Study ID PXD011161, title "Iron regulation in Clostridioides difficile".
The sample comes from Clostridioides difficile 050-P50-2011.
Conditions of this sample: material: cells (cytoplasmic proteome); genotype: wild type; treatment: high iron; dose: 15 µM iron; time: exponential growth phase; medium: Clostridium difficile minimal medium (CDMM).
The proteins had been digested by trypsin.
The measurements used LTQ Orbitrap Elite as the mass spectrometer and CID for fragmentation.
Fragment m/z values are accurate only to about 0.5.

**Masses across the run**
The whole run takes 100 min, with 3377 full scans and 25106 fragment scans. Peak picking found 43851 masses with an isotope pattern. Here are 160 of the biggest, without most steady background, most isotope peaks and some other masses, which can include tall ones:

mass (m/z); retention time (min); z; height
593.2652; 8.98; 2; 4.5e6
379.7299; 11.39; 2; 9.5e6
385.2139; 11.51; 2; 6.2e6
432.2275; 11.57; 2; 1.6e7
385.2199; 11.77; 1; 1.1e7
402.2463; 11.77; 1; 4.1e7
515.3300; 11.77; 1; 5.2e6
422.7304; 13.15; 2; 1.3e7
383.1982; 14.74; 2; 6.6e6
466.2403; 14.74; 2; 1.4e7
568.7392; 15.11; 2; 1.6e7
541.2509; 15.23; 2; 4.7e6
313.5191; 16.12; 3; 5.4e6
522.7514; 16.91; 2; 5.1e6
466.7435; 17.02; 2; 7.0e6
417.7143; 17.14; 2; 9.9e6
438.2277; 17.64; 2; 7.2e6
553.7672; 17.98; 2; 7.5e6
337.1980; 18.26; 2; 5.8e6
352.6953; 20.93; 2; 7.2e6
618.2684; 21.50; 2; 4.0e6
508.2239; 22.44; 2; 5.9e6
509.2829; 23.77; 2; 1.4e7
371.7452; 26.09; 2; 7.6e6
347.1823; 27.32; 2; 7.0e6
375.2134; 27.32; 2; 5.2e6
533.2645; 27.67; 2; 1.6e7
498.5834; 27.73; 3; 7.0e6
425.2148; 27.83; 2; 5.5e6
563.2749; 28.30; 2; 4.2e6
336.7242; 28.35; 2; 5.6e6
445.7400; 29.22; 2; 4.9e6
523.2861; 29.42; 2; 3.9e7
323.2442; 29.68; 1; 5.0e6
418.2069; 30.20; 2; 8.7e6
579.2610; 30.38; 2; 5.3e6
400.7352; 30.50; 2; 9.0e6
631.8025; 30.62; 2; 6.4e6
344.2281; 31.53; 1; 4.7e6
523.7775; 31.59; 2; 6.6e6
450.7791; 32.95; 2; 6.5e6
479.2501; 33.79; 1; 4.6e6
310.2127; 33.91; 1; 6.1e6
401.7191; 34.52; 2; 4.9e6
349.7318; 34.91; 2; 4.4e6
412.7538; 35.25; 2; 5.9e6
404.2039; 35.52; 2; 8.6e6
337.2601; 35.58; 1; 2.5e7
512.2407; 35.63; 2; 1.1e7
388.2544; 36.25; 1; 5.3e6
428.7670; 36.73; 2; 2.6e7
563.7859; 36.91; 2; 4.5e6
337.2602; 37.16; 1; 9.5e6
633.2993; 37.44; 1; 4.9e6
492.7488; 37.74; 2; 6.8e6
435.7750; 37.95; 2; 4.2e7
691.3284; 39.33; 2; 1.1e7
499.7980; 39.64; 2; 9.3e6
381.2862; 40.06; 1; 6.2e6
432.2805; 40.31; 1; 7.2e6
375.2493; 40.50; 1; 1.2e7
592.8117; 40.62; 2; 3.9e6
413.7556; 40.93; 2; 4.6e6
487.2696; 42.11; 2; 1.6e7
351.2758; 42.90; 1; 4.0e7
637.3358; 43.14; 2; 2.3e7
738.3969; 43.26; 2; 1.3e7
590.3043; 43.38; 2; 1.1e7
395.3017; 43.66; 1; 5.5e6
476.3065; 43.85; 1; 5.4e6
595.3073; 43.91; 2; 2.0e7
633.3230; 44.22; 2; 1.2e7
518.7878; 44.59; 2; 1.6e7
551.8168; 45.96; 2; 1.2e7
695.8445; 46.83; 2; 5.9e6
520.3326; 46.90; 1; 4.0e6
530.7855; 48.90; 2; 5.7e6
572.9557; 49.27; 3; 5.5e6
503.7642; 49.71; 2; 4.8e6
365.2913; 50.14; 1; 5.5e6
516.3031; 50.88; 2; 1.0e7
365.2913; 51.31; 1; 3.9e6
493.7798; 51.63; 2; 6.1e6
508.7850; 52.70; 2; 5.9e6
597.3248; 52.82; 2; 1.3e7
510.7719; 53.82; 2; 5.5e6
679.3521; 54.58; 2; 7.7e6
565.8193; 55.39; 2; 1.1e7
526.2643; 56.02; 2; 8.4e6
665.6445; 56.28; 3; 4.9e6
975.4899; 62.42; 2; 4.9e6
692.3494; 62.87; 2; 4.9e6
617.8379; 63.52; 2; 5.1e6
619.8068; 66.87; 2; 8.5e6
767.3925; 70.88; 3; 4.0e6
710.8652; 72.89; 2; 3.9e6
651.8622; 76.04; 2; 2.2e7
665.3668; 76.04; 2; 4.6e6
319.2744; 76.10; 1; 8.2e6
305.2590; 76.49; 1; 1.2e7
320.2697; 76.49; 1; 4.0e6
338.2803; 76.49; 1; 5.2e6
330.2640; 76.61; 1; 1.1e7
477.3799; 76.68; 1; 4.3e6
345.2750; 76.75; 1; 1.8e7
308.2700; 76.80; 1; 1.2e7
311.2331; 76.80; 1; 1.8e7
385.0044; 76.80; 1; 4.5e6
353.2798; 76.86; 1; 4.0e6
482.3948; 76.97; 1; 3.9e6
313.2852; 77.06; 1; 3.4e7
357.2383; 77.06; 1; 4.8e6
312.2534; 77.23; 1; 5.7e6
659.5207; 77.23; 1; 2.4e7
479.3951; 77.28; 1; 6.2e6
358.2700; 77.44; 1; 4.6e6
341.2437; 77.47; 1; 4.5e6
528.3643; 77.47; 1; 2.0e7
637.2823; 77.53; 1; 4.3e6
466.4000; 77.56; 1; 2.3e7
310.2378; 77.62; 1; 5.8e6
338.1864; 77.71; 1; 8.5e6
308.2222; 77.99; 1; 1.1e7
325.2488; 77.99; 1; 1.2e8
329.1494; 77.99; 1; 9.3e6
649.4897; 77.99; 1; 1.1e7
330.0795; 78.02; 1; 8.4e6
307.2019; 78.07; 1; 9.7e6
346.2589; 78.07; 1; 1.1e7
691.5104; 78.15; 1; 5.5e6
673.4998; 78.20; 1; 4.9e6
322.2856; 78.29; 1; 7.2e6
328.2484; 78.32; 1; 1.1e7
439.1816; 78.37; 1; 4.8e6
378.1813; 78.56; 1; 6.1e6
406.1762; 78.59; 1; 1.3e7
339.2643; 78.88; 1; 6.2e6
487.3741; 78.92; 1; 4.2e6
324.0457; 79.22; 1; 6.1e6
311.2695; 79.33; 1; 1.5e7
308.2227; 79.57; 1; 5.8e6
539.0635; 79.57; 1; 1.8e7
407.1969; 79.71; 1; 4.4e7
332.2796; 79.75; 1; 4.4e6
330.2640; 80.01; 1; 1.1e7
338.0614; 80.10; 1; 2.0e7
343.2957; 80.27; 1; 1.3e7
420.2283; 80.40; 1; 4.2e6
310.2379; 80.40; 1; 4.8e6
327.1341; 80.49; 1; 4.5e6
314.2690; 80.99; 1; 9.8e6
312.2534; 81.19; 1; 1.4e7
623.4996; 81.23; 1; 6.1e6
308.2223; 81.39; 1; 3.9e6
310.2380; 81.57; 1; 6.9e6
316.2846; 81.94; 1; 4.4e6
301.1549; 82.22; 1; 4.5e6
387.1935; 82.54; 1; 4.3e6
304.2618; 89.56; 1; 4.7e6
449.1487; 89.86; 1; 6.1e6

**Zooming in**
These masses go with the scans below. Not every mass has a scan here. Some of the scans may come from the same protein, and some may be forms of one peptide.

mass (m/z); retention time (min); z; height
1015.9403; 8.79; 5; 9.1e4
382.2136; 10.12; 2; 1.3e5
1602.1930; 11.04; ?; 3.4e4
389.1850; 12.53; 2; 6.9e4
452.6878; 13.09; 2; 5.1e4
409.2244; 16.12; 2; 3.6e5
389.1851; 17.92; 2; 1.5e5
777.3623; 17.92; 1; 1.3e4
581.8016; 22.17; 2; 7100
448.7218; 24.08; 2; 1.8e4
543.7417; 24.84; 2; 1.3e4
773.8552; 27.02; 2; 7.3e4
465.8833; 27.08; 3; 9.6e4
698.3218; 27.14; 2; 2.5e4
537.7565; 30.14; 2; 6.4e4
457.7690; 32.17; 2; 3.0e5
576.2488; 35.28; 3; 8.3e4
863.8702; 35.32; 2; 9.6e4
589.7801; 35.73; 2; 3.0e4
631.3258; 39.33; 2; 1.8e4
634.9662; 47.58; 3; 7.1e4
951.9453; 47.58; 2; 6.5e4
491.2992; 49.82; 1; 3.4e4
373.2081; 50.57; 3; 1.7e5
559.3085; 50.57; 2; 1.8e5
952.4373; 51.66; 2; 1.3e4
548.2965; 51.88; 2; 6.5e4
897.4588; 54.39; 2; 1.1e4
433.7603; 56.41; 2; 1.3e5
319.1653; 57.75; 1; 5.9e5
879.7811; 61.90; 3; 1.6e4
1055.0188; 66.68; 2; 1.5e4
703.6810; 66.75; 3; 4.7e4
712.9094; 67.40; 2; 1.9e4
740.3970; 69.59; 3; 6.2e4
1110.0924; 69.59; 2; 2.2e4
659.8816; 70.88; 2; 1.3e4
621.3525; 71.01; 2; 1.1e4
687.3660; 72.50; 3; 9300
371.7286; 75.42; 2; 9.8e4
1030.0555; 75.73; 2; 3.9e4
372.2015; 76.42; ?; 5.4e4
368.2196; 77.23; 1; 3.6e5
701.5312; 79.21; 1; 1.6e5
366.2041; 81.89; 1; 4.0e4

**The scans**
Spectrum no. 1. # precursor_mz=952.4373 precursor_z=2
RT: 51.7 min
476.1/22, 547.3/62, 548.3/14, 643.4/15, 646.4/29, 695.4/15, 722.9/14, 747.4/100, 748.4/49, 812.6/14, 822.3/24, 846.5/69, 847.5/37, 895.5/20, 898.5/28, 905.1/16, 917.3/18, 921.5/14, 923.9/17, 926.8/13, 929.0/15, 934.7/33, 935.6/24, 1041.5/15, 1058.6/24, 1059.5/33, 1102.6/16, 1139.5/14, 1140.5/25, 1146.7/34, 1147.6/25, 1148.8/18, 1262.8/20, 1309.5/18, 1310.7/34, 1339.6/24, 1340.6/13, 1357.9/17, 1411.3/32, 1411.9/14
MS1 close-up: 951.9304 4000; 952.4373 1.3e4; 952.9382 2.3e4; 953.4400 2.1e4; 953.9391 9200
Candidate sequences:
1. TYNN[Deamidated]TYSNVVTVAGEDR, probability 40%
2. TYN[Deamidated]NTYSNVVTVAGEDR, probability 40%
3. TYNNTYSN[Deamidated]VVTVAGEDR, probability 10%
Source protein: Precursor of the S-layer proteins (slpA, Q183M8)
Peak assignments (first sequence): b4-H2O or y4 476.1, y5 547.3, y5 13C 548.3, y6 646.4, y7 747.4, y7 13C 748.4, y8 846.5, y8 13C 847.5, b9-NH3 1041.5, b9 1058.6, y10 1059.5, b10-H2O 1139.5, b10-NH3 1140.5, y11 1146.7, y11 13C 1147.6, b12-H2O 1339.6

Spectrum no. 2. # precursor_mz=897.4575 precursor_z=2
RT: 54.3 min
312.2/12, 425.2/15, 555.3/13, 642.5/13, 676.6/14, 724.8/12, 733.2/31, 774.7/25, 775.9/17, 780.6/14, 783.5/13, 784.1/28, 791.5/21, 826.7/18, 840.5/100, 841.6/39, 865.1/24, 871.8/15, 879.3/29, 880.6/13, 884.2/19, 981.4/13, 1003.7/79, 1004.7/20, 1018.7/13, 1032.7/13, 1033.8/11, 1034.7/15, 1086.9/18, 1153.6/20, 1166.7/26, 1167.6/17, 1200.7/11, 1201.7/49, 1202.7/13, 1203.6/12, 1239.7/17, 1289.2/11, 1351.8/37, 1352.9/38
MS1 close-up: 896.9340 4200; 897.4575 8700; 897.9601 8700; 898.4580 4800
Candidate sequences:
1. DITIGQYYPTSSAIHK, probability 99%
Source protein: Energy-coupling factor transporter transmembrane protein EcfT (cbiQ_2, A0AAX3H4R6)
Peak assignments: b3-H2O 312.2, y5 555.3, y6 642.5, y12^2 676.6, y13^2 733.2, y14^2 783.5, b7 791.5, y8 840.5, y8 13C 841.6, y9 1003.7, y9 13C 1004.7, b9-NH3 1034.7, y10 1166.7, y10 13C 1167.6, b11 1239.7, y12 1351.8, y12 13C 1352.9

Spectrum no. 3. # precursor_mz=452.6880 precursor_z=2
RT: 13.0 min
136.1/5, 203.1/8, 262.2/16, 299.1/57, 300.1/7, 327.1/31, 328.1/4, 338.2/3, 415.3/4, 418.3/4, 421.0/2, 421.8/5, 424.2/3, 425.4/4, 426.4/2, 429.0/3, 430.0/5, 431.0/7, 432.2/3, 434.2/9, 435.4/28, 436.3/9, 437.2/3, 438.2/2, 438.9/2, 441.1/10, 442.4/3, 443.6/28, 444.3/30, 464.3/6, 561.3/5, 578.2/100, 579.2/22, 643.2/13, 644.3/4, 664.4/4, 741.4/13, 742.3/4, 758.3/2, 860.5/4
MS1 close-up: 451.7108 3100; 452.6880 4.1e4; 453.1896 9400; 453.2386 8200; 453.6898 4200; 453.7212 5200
Candidate sequences:
1. YYNSDDK, probability 99%
Source protein: Precursor of the S-layer proteins (slpA, Q183M8)
Peak assignments: y2 262.2, a2 299.1, b2 327.1, b3-NH3 424.2, b3 441.1, p-H2O^2 443.6, y4 464.3, y5 578.2, y5 13C 579.2, b5 643.2, b5 13C 644.3, y6 741.4, y6 13C 742.3, b6 758.3

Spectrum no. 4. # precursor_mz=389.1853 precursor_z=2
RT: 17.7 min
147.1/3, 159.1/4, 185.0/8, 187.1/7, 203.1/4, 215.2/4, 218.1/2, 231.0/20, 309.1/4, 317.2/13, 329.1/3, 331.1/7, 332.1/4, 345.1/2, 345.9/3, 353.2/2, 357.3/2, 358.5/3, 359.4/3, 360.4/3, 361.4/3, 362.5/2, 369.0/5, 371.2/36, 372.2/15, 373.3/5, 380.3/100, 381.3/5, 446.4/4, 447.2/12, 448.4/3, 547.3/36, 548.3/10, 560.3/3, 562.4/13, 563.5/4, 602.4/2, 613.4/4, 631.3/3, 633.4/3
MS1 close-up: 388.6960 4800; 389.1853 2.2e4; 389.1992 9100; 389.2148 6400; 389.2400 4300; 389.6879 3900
Candidate sequences:
1. DDTDLAK, probability 98%
Source protein: Precursor of the S-layer proteins (slpA, Q183M8)
Peak assignments: y1 147.1, a2 203.1, y2 218.1, b2 231.0, y3 331.1, p-H2O^2 380.3, y4 446.4, b4 447.2, b4 13C 448.4, y5 547.3, y5 13C 548.3, b5 560.3, b6 631.3

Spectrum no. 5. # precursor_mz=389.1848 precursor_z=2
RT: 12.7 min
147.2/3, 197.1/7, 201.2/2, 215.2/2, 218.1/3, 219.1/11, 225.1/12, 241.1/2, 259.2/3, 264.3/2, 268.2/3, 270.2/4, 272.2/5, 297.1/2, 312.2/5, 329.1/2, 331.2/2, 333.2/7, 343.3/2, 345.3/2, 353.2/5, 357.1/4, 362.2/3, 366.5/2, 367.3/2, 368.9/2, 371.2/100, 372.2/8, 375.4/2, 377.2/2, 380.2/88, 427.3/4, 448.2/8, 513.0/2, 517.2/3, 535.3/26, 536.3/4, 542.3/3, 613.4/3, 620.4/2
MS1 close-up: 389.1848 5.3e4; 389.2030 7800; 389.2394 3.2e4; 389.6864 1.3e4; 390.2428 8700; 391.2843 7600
Candidate sequences:
1. EISDDAK, probability 99%
Source protein: Precursor of the S-layer proteins (slpA, Q183M8)
Peak assignments: y1 147.2, a2 215.2, y2 218.1, b2-H2O 225.1, y5^2 268.2, b3-H2O 312.2, y3 333.2, p-H2O^2 380.2, y4 448.2, y5-H2O 517.2, y5 535.3, y5 13C 536.3

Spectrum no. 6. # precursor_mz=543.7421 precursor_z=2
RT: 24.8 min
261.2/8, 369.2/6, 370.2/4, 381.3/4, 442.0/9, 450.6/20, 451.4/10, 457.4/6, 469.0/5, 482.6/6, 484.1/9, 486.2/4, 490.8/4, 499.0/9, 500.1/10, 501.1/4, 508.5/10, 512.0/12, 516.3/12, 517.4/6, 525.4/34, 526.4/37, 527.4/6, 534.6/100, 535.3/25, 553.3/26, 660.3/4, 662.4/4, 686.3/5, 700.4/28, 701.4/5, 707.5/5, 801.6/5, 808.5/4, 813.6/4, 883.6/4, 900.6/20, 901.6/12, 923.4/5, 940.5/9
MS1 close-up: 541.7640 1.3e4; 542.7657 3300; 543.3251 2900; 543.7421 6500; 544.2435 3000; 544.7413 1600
Candidate sequences:
1. ADSLM[Oxidation]YENK, probability 99%
Source protein: Diguanylate cyclase DosC (dosC_2, A0A9X8RL52)
Peak assignments: y2 261.2, b4-H2O 369.2, y7^2 450.6, y8^2 508.5, b5-H2O 516.3, p-H2O^2 534.6, y4 553.3, y5 700.4, y5 13C 701.4, b7-H2O 808.5, y6 813.6, y7-NH3 883.6, y7 900.6, y7 13C 901.6, b8-NH3 923.4, b8 940.5

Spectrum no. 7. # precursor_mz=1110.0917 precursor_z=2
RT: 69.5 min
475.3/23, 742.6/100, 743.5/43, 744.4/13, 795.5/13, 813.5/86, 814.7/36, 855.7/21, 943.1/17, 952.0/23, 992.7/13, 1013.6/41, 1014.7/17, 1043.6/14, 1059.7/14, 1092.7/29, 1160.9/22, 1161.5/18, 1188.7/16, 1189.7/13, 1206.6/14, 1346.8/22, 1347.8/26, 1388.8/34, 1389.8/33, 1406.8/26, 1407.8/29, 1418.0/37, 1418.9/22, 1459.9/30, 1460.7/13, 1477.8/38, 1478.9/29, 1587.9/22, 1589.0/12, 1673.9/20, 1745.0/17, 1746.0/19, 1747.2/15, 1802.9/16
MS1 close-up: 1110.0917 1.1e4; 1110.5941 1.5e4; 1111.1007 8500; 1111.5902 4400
Candidate sequences:
1. AFVVGGTGLADAM[Oxidation]SIAPVASQLK, probability 99%
Source protein: Precursor of the S-layer proteins (slpA, Q183M8)
Peak assignments: y4 475.3, y7 742.6, y7 13C 743.5, y8-H2O 795.5, y8 813.5, y8 13C 814.7, b10-H2O 855.7, y10 1013.6, y10 13C 1014.7, b12 1059.7, y11 1160.9, b13-H2O 1188.7, b13-H2O 13C 1189.7, b13 1206.6, y13 1346.8, b15-H2O 1388.8, b15-H2O 13C 1389.8, b15 1406.8, y14 1418.0, y14 13C 1418.9, b16-H2O 1459.9, b16-H2O 13C 1460.7, b16 1477.8, b16 13C 1478.9, y16 1587.9, y16 13C 1589.0, b18 1673.9, b19 1745.0, y19 1802.9

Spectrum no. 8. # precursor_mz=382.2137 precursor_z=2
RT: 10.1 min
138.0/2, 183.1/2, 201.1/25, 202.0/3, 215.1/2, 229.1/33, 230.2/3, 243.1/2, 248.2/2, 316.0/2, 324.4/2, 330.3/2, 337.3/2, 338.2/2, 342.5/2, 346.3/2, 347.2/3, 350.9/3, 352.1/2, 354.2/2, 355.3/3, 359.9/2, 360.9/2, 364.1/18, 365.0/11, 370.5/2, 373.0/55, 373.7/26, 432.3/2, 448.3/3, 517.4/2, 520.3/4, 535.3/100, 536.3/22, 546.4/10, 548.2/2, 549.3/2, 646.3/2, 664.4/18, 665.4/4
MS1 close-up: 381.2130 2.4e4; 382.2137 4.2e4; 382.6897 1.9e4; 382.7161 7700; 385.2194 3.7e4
Candidate sequences:
1. VESTVTK, probability 99%
Source protein: EIICBA-Glc (ptsG_5, A0A9X8RIU5)
Peak assignments: a2 201.1, b2 229.1, y2 248.2, b3 316.0, y3-NH3 330.3, y3 347.2, p-H2O^2 373.0, y4 448.3, y5 535.3, y5 13C 536.3, y6-H2O 646.3, y6 664.4, y6 13C 665.4

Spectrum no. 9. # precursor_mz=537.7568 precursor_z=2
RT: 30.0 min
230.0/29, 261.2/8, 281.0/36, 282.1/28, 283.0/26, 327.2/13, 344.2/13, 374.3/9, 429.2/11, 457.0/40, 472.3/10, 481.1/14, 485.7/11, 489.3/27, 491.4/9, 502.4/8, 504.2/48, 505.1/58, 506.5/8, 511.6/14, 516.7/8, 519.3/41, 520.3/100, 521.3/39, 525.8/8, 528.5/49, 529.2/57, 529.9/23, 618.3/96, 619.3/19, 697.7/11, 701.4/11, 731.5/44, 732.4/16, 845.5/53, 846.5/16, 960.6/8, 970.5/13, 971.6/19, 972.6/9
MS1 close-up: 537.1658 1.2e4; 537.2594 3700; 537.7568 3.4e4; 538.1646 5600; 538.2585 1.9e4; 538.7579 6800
Candidate sequences:
1. NDNIEDLNK, probability 99%
Source protein: PTS system, mannose/fructose/sorbose IIA component (CD630_02840, Q18D24)
Peak assignments: b2 230.0, y2 261.2, b3-NH3 327.2, b3 344.2, y3 374.3, a4 429.2, y8^2 481.1, y4 489.3, p-H2O^2 528.5, y5 618.3, y5 13C 619.3, b6 701.4, y6 731.5, y6 13C 732.4, y7 845.5, y7 13C 846.5, y8 960.6

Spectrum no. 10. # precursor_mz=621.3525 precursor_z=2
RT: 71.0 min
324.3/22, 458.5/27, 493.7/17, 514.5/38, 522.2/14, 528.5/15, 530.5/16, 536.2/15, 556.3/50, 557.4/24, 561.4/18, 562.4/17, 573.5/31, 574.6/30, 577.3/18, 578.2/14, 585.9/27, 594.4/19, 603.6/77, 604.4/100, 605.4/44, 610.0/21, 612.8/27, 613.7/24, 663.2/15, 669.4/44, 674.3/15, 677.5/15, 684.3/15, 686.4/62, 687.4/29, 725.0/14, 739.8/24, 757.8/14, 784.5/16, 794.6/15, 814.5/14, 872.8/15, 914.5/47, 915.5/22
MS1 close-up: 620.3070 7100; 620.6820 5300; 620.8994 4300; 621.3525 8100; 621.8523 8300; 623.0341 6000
Candidate sequences:
1. DVIDIIDPTIK, probability 99%
Source protein: Uncharacterized protein (SAMEA1402366_03728, A0AB74R8L3)
Peak assignments: y4 458.5, y9^2 514.5, b5 556.3, b5 13C 557.4, y5 573.5, b6 669.4, y6 686.4, y6 13C 687.4, b7 784.5, y8 914.5, y8 13C 915.5

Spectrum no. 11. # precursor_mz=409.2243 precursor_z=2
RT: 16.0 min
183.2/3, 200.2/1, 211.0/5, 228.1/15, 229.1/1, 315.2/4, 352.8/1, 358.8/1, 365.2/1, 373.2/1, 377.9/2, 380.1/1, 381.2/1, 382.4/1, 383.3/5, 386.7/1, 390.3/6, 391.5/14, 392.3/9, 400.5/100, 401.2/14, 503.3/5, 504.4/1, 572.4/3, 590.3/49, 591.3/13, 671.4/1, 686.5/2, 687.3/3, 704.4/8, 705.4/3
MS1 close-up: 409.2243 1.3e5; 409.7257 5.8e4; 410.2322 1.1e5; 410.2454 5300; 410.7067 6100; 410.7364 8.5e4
Candidate sequences:
1. LNSLNEK, probability 98%
Source protein: Precursor of the S-layer proteins (slpA, Q183M8)
Peak assignments: b2-NH3 211.0, b2 228.1, b3 315.2, y3 390.3, p-H2O^2 400.5, p-NH3^2 401.2, y4 503.3, y4 13C 504.4, y5-H2O 572.4, y5 590.3, y5 13C 591.3, b6 671.4, y6-NH3 687.3, y6 704.4, y6 13C 705.4

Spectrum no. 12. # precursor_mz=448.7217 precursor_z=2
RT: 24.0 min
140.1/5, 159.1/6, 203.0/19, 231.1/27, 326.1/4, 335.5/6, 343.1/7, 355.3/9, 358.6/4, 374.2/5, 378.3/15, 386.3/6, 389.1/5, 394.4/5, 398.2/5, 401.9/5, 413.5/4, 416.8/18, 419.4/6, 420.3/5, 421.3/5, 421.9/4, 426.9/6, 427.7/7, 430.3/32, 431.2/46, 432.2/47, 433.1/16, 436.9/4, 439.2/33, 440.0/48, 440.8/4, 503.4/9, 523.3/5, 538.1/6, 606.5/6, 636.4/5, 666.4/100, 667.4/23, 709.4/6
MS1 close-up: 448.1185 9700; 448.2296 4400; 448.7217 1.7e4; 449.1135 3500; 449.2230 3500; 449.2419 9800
Candidate sequences:
1. TEYEINK, probability 98%
Source protein: Diguanylate cyclase DosC (dosC_2, A0A9X8RL52)
Peak assignments: a2 203.0, b2 231.1, y3 374.2, p-H2O^2 440.0, y4 503.4, b4 523.3, b5 636.4, y5 666.4, y5 13C 667.4

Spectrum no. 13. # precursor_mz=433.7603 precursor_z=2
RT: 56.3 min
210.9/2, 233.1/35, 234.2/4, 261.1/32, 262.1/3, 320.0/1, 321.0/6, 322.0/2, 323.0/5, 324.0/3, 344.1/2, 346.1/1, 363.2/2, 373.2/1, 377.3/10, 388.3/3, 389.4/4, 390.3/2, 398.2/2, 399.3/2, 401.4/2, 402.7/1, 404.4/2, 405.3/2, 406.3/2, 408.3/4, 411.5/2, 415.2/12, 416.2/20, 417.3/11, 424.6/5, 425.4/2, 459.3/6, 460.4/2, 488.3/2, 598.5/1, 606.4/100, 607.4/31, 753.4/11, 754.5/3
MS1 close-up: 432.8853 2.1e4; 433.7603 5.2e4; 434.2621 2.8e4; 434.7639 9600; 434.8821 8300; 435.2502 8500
Candidate sequences:
1. IFFAQLK, probability 99%
Source protein: EIICBA-Glc (ptsG_5, A0A9X8RIU5)
Peak assignments: a2 233.1, b2 261.1, y6^2 377.3, y3 388.3, b3 408.3, y4 459.3, y4 13C 460.4, y5 606.4, y6 753.4, y6 13C 754.5

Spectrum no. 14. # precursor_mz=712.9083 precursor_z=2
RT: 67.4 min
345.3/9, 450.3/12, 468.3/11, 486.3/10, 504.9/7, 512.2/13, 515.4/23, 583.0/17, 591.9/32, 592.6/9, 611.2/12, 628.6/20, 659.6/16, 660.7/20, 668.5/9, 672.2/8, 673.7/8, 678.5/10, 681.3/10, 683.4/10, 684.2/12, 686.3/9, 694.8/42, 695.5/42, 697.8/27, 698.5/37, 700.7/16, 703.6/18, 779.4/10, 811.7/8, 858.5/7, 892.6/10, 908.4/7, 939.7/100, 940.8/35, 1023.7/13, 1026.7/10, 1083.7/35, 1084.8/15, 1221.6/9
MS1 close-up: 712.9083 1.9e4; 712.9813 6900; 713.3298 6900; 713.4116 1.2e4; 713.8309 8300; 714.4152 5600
Candidate sequences:
1. ELVGSPDVIGLVAR, probability 99%
Source protein: Carbon starvation protein (cstA_2, A0A069AXC8)
Peak assignments: y3 345.3, b5-H2O 468.3, b5 486.3, y10-H2O^2 504.9, y5 515.4, y12-H2O^2 583.0, y12^2 591.9, y6 628.6, b7 698.5, b8-H2O 779.4, b9-H2O 892.6, y9 939.7, y9 13C 940.8, y10 1026.7, y11 1083.7, y11 13C 1084.8

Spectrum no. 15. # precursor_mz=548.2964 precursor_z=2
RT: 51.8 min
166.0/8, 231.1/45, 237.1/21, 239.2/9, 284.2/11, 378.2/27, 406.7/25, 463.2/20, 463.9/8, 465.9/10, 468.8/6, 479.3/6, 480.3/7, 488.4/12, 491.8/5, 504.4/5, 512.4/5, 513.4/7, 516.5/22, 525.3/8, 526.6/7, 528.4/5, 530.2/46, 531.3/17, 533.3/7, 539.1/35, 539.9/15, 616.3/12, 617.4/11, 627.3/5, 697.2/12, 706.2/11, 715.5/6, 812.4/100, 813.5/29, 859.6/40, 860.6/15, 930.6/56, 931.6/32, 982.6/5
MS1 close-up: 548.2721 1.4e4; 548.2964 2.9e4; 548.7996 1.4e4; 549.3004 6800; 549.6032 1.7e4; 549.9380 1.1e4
Candidate sequences:
1. IGLPVHELAM[Oxidation], probability 99%
Source protein: Energy-coupling factor transporter transmembrane protein EcfT (cbiQ_2, A0AAX3H4R6)
Peak assignments: y1 166.0, y2 237.1, b3 284.2, y7^2 406.7, y8^2 463.2, b9^2 465.9, y4 479.3, b5 480.3, y9^2 491.8, p-H2O^2 539.1, y5 616.3, y6 715.5, y7 812.4, y7 13C 813.5, b8 859.6, b8 13C 860.6, b9 930.6, b9 13C 931.6, y9 982.6

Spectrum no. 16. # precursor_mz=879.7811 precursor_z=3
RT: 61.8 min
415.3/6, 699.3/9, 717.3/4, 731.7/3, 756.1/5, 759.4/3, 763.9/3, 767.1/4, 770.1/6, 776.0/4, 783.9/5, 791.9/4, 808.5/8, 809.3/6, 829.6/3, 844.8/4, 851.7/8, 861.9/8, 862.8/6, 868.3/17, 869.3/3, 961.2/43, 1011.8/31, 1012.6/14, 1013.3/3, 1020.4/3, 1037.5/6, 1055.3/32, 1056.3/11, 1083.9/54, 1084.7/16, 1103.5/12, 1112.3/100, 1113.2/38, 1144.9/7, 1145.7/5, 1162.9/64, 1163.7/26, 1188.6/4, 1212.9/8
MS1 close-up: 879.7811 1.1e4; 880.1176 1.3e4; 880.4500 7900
Candidate sequences:
1. VDVTGGSTPSAVAVSGFVTKDDTDLAK, probability 90%
Source protein: Precursor of the S-layer proteins (slpA, Q183M8)
Peak assignments: b4 415.3, b8-H2O or y13^2 699.3, b8 717.3, y7-H2O 759.4, b17^2 767.1, y15^2 783.9, y25^3 808.5, y19^2 961.2, y20^2 1011.8, y21^2 1055.3, y22^2 1083.9, y23-NH3^2 or y23-H2O^2 1103.5, y23^2 1112.3, y24^2 1162.9

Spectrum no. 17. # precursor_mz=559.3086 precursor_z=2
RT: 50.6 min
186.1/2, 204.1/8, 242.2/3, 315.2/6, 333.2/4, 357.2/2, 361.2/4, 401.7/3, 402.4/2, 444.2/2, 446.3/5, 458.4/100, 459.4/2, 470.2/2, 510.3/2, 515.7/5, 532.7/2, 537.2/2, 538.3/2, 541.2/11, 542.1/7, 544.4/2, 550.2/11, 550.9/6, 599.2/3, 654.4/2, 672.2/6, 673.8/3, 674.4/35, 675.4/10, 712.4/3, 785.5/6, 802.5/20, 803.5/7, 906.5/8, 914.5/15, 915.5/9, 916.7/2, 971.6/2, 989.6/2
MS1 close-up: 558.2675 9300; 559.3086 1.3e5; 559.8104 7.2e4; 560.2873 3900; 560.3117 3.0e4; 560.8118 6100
Candidate sequences:
1. SDIKDIIEGK, probability 99%
Source protein: EIICBA-Glc (ptsG_5, A0A9X8RIU5)
Peak assignments: y2 204.1, y3-H2O 315.2, y3 333.2, y7^2 401.7, b4 444.2, y4 446.3, y8^2 458.4, b5-H2O 541.2, p-H2O^2 550.2, b6-H2O 654.4, b6 672.2, y6 674.4, y6 13C 675.4, y7 802.5, y7 13C 803.5, b8 914.5, y8 915.5, y8 13C 916.7, b9 971.6

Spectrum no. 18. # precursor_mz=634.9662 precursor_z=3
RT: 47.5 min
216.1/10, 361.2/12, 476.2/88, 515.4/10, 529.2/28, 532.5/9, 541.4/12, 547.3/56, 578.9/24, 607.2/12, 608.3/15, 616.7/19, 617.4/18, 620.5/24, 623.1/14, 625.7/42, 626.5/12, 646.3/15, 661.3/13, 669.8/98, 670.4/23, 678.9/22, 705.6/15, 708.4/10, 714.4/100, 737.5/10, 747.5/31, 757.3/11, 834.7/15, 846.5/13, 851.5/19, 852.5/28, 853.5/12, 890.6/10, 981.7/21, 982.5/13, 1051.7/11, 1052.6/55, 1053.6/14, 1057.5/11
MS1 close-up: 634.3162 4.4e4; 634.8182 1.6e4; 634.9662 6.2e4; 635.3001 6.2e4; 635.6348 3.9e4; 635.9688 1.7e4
Candidate sequences:
1. TYNNTYSNVVTVAGEDR, probability 90%
Source protein: Precursor of the S-layer proteins (slpA, Q183M8)
Peak assignments: b3-H2O 361.2, y4 476.2, b9^2 or y5-H2O 529.2, y5 547.3, b10^2 578.9, b11-H2O^2 620.5, y6 646.3, b12-H2O^2 669.8, b12^2 678.9, b13-H2O^2 or y13^2 705.6, b13^2 714.4, y7 747.5, b6 757.3, y8 846.5, b9 1057.5

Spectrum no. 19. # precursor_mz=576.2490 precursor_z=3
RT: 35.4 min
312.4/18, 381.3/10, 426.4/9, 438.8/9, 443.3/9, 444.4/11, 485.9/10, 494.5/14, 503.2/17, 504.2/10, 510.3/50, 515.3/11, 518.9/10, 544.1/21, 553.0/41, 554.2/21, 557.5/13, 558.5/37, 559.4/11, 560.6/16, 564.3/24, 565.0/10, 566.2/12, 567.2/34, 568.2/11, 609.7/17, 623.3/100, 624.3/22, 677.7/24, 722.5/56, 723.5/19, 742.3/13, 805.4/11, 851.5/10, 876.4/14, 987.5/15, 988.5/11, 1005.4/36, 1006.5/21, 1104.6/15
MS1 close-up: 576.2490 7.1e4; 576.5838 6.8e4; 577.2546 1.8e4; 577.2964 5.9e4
Candidate sequences:
1. EDESETNAEVIEM[Oxidation]SK, probability 99%
Source protein: EIICBA-Glc (ptsG_5, A0A9X8RIU5)
Peak assignments: y5^2 312.4, y3 381.3, y7^2 426.4, b8^2 438.8, b9^2 503.2, y4 510.3, y9^2 518.9, b10^2 553.0, y5 623.3, y5 13C 624.3, y12^2 677.7, y6 722.5, y6 13C 723.5, y13^2 742.3, b7 805.4, y7 851.5, b8 876.4, b9 1005.4, b9 13C 1006.5, b10 1104.6

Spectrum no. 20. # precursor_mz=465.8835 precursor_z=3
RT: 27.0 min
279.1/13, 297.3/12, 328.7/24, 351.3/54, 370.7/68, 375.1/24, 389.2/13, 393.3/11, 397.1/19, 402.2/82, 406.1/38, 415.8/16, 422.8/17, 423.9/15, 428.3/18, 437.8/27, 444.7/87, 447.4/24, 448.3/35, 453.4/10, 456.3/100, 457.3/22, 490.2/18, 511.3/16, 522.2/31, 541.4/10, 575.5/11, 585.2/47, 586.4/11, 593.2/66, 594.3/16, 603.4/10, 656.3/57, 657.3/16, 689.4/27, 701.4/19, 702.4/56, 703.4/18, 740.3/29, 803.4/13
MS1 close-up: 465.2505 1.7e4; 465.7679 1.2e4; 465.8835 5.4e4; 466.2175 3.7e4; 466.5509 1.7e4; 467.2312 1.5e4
Candidate sequences:
1. RADELAM[Oxidation]AM[Oxidation]EAR, probability 99%
Source protein: Energy-coupling factor transporter transmembrane protein EcfT (cbiQ_2, A0AAX3H4R6)
Peak assignments: y5^2 297.3, b6^2 328.7, y6^2 370.7, y3 375.1, b7-H2O^2 393.3, b7^2 402.2, y7^2 406.1, b8^2 437.8, b9^2 511.3, y4 522.2, b5 585.2, b5 13C 586.4, y5 593.2, y5 13C 594.3, b6 656.3, b6 13C 657.3, y6 740.3, b7 803.4

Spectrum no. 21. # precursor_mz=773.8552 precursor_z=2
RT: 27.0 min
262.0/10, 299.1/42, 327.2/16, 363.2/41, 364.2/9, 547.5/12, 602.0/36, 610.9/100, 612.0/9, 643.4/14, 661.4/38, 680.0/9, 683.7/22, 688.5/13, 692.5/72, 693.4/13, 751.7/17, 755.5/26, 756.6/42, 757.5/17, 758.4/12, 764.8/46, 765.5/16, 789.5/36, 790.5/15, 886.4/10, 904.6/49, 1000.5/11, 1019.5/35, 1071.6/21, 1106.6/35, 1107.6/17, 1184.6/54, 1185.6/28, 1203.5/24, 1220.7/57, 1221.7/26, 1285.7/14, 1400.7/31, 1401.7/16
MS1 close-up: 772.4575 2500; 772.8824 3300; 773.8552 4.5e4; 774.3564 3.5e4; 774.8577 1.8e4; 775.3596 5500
Relative to scan 3, this peptide measures about 642.33 Da heavier. Recurring here: scan 3's b2. Shifted by that mass: scan 3's b5 to 1285.7 (b11 here), b6 to 1400.7 (b12 here), y2 to 904.6 (y8 here), y4 to 1106.6 (y10 here), y5 to 1220.7 (y11 here).
Candidate sequences:
1. YYNSDDKNAITDK, probability 99%
Source protein: Precursor of the S-layer proteins (slpA, Q183M8)
Peak assignments: a2 299.1, b2 327.2, y3 363.2, y3 13C 364.2, y5 547.5, y11-H2O^2 602.0, y11^2 610.9, y6 661.4, y12^2 692.5, p-H2O^2 764.8, y7 789.5, y7 13C 790.5, b7 886.4, y8 904.6, b8 1000.5, y9 1019.5, b9 1071.6, y10 1106.6, y10 13C 1107.6, b10 1184.6, b10 13C 1185.6, y11-NH3 1203.5, y11 1220.7, y11 13C 1221.7, b11 1285.7, b12 1400.7, b12 13C 1401.7

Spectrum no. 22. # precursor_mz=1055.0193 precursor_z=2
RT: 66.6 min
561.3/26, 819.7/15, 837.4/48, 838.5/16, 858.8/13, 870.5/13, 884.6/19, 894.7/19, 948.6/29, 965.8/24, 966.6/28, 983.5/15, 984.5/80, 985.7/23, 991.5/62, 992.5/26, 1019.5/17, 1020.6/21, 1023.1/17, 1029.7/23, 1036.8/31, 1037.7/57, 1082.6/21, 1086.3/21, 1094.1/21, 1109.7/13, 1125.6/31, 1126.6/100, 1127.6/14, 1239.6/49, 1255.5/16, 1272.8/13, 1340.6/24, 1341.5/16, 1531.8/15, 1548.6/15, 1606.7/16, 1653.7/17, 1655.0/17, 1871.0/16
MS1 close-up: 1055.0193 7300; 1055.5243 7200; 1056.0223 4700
Candidate sequences:
1. NVIEANQTLAAFM[Oxidation]EGSLER, probability 90%
Source protein: EIICBA-Glc (ptsG_5, A0A9X8RIU5)
Peak assignments: y5 561.3, y7 837.4, y7 13C 838.5, b8 870.5, y17^2 948.6, b9-NH3 or y8-H2O 966.6, b9 983.5, y8 984.5, y8 13C 985.7, b11 1125.6, y10 1126.6, y10 13C 1127.6, y11 1239.6, y12 1340.6, y12 13C 1341.5, y15 1653.7

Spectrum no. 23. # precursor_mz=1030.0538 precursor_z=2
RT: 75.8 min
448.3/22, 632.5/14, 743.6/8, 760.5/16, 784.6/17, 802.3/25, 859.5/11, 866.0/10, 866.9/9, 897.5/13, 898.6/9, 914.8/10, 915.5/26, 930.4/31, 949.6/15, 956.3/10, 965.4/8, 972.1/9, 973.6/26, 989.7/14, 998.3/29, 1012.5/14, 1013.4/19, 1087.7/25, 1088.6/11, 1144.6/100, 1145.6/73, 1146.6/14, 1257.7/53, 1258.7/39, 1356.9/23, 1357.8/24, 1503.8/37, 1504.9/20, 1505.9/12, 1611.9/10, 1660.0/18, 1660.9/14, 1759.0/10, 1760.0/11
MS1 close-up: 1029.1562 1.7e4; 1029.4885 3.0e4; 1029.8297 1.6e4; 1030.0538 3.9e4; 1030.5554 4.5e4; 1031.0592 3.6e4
Candidate sequences:
1. SLGAAGVM[Oxidation]VIGNNVQAIFGPK, probability 99%
Source protein: EIICBA-Glc (ptsG_5, A0A9X8RIU5)
Peak assignments: y4 448.3, y6 632.5, y7-NH3 743.6, y7 760.5, b9-H2O 784.6, b9 or y15^2 802.3, y8 859.5, y17^2 866.0, b10-H2O 897.5, b10-H2O 13C 898.6, b10 915.5, y19^2 930.4, y9 973.6, y10 1087.7, y10 13C 1088.6, y11 1144.6, y11 13C 1145.6, y12 1257.7, y12 13C 1258.7, y13 1356.9, y13 13C 1357.8, y14 1503.8, y14 13C 1504.9, b17 1611.9, y16 1660.0, y16 13C 1660.9, b18 1759.0, b18 13C 1760.0

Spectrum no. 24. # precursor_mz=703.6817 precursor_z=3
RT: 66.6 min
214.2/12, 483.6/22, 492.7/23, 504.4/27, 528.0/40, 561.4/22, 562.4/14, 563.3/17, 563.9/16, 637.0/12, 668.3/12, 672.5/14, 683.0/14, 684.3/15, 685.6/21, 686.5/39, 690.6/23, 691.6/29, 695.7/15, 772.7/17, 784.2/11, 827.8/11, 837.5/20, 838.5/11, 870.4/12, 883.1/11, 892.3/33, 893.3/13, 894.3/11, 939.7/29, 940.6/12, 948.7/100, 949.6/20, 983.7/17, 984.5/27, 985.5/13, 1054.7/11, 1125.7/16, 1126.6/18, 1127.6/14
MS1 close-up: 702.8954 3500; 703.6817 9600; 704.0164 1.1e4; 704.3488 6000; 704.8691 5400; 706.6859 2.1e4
Same neutral mass as scan 22, in a different charge state and at about the same time. Recurring here: scan 22's b8, b9, b11, y5, y7, y8, y10 and y17^2.
Candidate sequences:
1. NVIEANQTLAAFM[Oxidation]EGSLER, probability 99%
Source protein: EIICBA-Glc (ptsG_5, A0A9X8RIU5)
Peak assignments: b2 214.2, b9-H2O^2 483.6, b9^2 or y8^2 492.7, y4 504.4, b10^2 528.0, y5 561.4, b11^2 563.3, b12^2 637.0, y15^2 827.8, y7 837.5, y7 13C 838.5, b8 870.4, y16-H2O^2 883.1, y16^2 892.3, y17-H2O^2 939.7, y17^2 948.7, b9 983.7, y8 984.5, y8 13C 985.5, b10 1054.7, b11 1125.7, y10 1126.6, y10 13C 1127.6

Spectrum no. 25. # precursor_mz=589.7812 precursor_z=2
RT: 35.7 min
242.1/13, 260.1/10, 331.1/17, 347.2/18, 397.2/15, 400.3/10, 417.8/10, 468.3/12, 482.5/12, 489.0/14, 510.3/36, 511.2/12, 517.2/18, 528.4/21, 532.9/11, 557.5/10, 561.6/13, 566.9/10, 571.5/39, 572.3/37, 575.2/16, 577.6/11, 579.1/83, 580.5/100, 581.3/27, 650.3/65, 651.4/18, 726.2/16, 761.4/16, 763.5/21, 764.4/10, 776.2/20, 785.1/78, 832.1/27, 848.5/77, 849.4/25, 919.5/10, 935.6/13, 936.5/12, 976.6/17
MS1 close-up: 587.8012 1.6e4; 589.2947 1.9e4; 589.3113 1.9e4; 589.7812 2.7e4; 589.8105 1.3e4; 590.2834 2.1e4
Candidate sequences:
1. DSGASDEGLSIK, probability 99%
Source protein: Transporter, Major Facilitator Superfamily (MFS) (yihN_2, A0AB74R8F8)
Peak assignments: b3-H2O or y2-H2O 242.1, b3 or y2 260.1, b4 331.1, y3 347.2, b5-H2O 400.3, y10^2 489.0, y5 517.2, p-H2O^2 580.5, y7 761.4, b9 832.1, y8 848.5, y8 13C 849.4, y9 919.5, y10 976.6

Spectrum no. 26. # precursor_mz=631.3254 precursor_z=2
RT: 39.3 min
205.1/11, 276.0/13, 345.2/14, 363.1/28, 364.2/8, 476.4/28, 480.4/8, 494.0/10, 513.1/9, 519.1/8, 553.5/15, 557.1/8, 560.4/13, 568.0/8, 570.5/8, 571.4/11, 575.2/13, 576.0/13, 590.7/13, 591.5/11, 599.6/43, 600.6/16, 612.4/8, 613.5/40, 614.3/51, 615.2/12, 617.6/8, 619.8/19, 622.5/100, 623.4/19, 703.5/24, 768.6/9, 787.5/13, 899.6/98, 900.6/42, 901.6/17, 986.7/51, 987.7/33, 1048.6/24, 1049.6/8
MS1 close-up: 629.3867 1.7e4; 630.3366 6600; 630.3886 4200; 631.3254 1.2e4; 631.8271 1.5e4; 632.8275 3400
Candidate sequences:
1. M[Oxidation]GASPVAGVITDK, probability 99%
Source protein: Transporter, Major Facilitator Superfamily (MFS) (yihN_2, A0AB74R8F8)
Peak assignments: b2 205.1, b3 276.0, b4-H2O or y3-H2O 345.2, b4 or y3 363.1, y4 476.4, y10^2 494.0, y5 575.2, b7-H2O 612.4, p-H2O^2 622.5, y7 703.5, y9 899.6, y9 13C 900.6, y10 986.7, y10 13C 987.7

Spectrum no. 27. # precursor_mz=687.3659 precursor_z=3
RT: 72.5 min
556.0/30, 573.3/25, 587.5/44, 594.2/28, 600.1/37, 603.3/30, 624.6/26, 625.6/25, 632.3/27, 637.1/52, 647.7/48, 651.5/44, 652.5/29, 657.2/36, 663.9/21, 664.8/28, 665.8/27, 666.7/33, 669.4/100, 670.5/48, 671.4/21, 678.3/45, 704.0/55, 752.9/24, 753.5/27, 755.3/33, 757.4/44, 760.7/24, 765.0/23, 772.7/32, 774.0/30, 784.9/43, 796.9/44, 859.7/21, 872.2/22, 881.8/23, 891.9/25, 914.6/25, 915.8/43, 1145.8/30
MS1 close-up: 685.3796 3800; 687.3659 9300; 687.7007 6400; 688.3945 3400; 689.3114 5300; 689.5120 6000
Candidate sequences: unidentified

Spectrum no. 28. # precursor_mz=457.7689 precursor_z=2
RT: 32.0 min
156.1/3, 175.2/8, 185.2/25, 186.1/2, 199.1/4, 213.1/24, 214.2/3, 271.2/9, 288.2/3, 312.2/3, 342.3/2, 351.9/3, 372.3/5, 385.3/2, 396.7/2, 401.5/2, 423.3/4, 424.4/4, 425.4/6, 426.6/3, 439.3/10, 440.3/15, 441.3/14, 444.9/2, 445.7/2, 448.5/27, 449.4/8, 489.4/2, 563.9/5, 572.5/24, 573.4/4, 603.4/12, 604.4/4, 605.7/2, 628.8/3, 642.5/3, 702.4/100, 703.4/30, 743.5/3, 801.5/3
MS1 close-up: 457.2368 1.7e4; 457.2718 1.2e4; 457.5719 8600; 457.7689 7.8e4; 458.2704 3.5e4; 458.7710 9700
Candidate sequences:
1. LVVNDINK, probability 95%
Source protein: EIICBA-Glc (ptsG_5, A0A9X8RIU5)
Peak assignments: a2 185.2, b2 213.1, b3 312.2, y6^2 351.9, y7^2 401.5, y4 489.4, y5 603.4, y5 13C 604.4, y6 702.4, y6 13C 703.4, y7 801.5

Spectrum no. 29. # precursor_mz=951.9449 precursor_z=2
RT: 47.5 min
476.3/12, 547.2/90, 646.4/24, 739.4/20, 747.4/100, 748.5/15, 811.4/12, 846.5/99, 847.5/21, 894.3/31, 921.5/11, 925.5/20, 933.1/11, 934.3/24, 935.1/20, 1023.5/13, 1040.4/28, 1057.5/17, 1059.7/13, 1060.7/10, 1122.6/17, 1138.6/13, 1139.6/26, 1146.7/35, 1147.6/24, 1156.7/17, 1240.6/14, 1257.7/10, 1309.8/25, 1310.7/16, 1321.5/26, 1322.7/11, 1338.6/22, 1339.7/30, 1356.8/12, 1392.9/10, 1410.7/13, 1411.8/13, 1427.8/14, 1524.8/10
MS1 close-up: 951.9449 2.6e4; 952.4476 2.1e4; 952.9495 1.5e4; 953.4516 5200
The same neutral mass as scan 18, at another charge and at about the same time. Shared peaks include that scan's b9, y5, y6, y7 and y8.
Candidate sequences:
1. TYNNTYSNVVTVAGEDR, probability 99%
Source protein: Precursor of the S-layer proteins (slpA, Q183M8)
Peak assignments: y4 or b4-NH3 476.3, y5 547.2, y6 646.4, b6-H2O 739.4, y7 747.4, y7 13C 748.5, y8 846.5, y8 13C 847.5, b9-NH3 1040.4, b9 1057.5, y10 1059.7, y10 13C 1060.7, b10-H2O 1138.6, b10-NH3 1139.6, y11 1146.7, y11 13C 1147.6, b10 1156.7, b11-NH3 1240.6, b11 1257.7, y12 1309.8, y12 13C 1310.7, b12-H2O 1338.6, b12-NH3 1339.7, b12 1356.8, y13 1410.7, y13 13C 1411.8, b13 1427.8, y14 1524.8

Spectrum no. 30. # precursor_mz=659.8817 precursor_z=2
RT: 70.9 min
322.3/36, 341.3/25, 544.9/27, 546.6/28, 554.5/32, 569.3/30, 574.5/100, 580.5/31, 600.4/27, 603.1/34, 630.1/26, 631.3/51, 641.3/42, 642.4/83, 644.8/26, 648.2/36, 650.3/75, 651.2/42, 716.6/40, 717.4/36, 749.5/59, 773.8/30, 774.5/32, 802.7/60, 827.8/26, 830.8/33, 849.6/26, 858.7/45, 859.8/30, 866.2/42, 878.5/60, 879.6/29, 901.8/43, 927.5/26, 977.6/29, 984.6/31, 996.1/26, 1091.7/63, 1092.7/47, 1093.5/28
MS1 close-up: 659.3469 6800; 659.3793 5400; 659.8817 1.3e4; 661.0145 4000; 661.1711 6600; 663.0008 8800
Candidate sequences:
1. LINVENSLLFR picked at isotope +1, probability 99%
Source protein: Diguanylate cyclase DosC (dosC_2, A0A9X8RL52)
Peak assignments: y2 322.3, b3 341.3, y9^2 546.6, b5 569.3, y10^2 603.1, p-H2O^2 650.3, y6 749.5, y7 878.5, y7 13C 879.6, y8 977.6, y9 1091.7, y9 13C 1092.7

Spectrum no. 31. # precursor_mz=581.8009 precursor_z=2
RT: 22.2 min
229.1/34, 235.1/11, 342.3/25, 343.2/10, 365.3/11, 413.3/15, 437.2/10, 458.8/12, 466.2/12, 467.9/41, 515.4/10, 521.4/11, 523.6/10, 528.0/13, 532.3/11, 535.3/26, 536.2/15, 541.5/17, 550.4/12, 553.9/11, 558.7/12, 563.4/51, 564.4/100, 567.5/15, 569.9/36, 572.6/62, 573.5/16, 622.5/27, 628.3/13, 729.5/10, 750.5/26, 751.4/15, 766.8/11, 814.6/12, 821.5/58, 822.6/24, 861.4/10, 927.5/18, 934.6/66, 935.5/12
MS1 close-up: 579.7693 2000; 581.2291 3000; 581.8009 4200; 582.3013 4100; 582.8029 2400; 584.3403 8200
Candidate sequences:
1. VEIAQSGETTK, probability 99%
Source protein: PTS system maltose and glucose-specific transporter subunits IICB (ptsG_1, A0AB74QZR8)
Peak assignments: b2 229.1, b3 342.3, b4 413.3, y9^2 467.9, y10^2 532.3, y5 535.3, b5 541.5, p-H2O^2 572.6, y6 622.5, b6 628.3, y7 750.5, y7 13C 751.4, b8 814.6, y8 821.5, y8 13C 822.6, y9 934.6, y9 13C 935.5

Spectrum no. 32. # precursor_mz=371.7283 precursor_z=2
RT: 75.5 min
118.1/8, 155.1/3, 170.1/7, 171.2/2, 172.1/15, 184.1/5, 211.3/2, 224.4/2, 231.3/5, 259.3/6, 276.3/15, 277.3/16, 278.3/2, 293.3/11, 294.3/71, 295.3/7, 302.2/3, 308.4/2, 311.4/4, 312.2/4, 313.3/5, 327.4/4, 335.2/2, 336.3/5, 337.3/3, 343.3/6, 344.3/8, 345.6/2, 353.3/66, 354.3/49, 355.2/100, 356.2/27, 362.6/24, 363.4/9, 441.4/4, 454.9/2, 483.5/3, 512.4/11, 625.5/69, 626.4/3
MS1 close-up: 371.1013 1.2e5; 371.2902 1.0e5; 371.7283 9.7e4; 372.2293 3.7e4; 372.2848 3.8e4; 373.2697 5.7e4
Candidate sequences:
1. GPFPIIV, probability 75%
Source protein: Beta-casein (CSN2, P02666, Bos taurus), a common contaminant, if the peptide is right
Peak assignments: y1 118.1, b2 155.1, y2 231.3, b3 302.2, y3 344.3, p-H2O^2 362.6, y4 441.4, b5 512.4, b6 625.5, b6 13C 626.4

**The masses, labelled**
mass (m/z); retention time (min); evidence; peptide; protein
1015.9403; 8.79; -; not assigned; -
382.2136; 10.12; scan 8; VESTVTK; EIICBA-Glc (A0A9X8RIU5)
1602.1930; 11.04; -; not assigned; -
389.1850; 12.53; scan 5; EISDDAK; slpA
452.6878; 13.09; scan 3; YYNSDDK; slpA
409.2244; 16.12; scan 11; LNSLNEK; slpA
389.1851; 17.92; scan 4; DDTDLAK; slpA
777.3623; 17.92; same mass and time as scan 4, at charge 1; DDTDLAK; slpA
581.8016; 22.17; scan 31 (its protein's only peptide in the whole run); VEIAQSGETTK; PTS system maltose and glucose-specific transporter subunits IICB (A0AB74QZR8) (rests on one peptide)
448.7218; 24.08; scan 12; TEYEINK; Diguanylate cyclase DosC (A0A9X8RL52)
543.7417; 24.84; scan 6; ADSLM[Oxidation]YENK; Diguanylate cyclase DosC (A0A9X8RL52)
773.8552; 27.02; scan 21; YYNSDDKNAITDK; slpA
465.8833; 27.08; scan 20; RADELAM[Oxidation]AM[Oxidation]EAR; Energy-coupling factor transporter transmembrane protein EcfT (A0AAX3H4R6)
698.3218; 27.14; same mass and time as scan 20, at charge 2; RADELAM[Oxidation]AM[Oxidation]EAR; Energy-coupling factor transporter transmembrane protein EcfT (A0AAX3H4R6)
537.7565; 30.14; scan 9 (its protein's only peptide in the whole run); NDNIEDLNK; PTS system, mannose/fructose/sorbose IIA component (Q18D24) (rests on one peptide)
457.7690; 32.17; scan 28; LVVNDINK; EIICBA-Glc (A0A9X8RIU5)
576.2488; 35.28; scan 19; EDESETNAEVIEM[Oxidation]SK; EIICBA-Glc (A0A9X8RIU5)
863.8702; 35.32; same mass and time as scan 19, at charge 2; EDESETNAEVIEM[Oxidation]SK; EIICBA-Glc (A0A9X8RIU5)
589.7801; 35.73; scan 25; DSGASDEGLSIK; Transporter, Major Facilitator Superfamily (MFS) (A0AB74R8F8)
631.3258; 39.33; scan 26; M[Oxidation]GASPVAGVITDK; Transporter, Major Facilitator Superfamily (MFS) (A0AB74R8F8)
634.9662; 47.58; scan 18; TYNNTYSNVVTVAGEDR; slpA
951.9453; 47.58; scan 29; TYNNTYSNVVTVAGEDR; slpA
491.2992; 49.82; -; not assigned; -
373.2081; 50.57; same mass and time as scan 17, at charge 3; SDIKDIIEGK; EIICBA-Glc (A0A9X8RIU5)
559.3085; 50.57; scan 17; SDIKDIIEGK; EIICBA-Glc (A0A9X8RIU5)
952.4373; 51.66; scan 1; TYNN[Deamidated]TYSNVVTVAGEDR (site uncertain); slpA
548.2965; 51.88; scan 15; IGLPVHELAM[Oxidation]; Energy-coupling factor transporter transmembrane protein EcfT (A0AAX3H4R6)
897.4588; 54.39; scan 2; DITIGQYYPTSSAIHK; Energy-coupling factor transporter transmembrane protein EcfT (A0AAX3H4R6)
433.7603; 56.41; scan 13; IFFAQLK; EIICBA-Glc (A0A9X8RIU5)
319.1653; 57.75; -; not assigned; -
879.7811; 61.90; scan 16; VDVTGGSTPSAVAVSGFVTKDDTDLAK; slpA
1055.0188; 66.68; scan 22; NVIEANQTLAAFM[Oxidation]EGSLER; EIICBA-Glc (A0A9X8RIU5)
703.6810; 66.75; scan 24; NVIEANQTLAAFM[Oxidation]EGSLER; EIICBA-Glc (A0A9X8RIU5)
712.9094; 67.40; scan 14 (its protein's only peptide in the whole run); ELVGSPDVIGLVAR; Carbon starvation protein (A0A069AXC8) (rests on one peptide)
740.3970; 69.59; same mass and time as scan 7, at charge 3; AFVVGGTGLADAM[Oxidation]SIAPVASQLK; slpA
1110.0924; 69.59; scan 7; AFVVGGTGLADAM[Oxidation]SIAPVASQLK; slpA
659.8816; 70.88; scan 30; LINVENSLLFR picked at isotope +1; Diguanylate cyclase DosC (A0A9X8RL52)
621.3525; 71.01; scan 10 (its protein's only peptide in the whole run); DVIDIIDPTIK; Uncharacterized protein (A0AB74R8L3) (rests on one peptide)
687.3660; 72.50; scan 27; not assigned; -
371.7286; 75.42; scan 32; GPFPIIV (uncertain); CSN2 of Bos taurus, a contaminant, if the peptide is right
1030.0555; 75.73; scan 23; SLGAAGVM[Oxidation]VIGNNVQAIFGPK; EIICBA-Glc (A0A9X8RIU5)
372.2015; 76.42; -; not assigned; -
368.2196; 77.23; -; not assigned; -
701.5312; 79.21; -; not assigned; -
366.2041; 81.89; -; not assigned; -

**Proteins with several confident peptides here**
- Scans 1, 3, 4, 5, 7, 11, 16, 18, 21 and 29: 8 peptides of Precursor of the S-layer proteins (slpA, Q183M8). These scans cover residues 131-137, 237-263, 378-394, 405-417, 531-553 and 569-575 of its 719 residues.
- Scans 2, 15 and 20: 3 peptides of Energy-coupling factor transporter transmembrane protein EcfT (cbiQ_2, A0AAX3H4R6). These scans cover residues 4-19, 149-158 and 214-225 of its 267 residues.
- Scans 6, 12 and 30: 3 peptides of Diguanylate cyclase DosC (dosC_2, A0A9X8RL52). These scans cover residues 244-250, 319-329 and 393-401 of its 409 residues.
- Scans 8, 13, 17, 19, 22, 23, 24 and 28: 7 peptides of EIICBA-Glc (ptsG_5, A0A9X8RIU5). These scans cover residues 200-218, 254-260, 410-424, 453-460, 468-488, 494-503 and 506-512 of its 690 residues.
- Scans 25 and 26: 2 peptides of Transporter, Major Facilitator Superfamily (MFS) (yihN_2, A0AB74R8F8). These scans cover residues 197-208 and 267-279 of its 417 residues.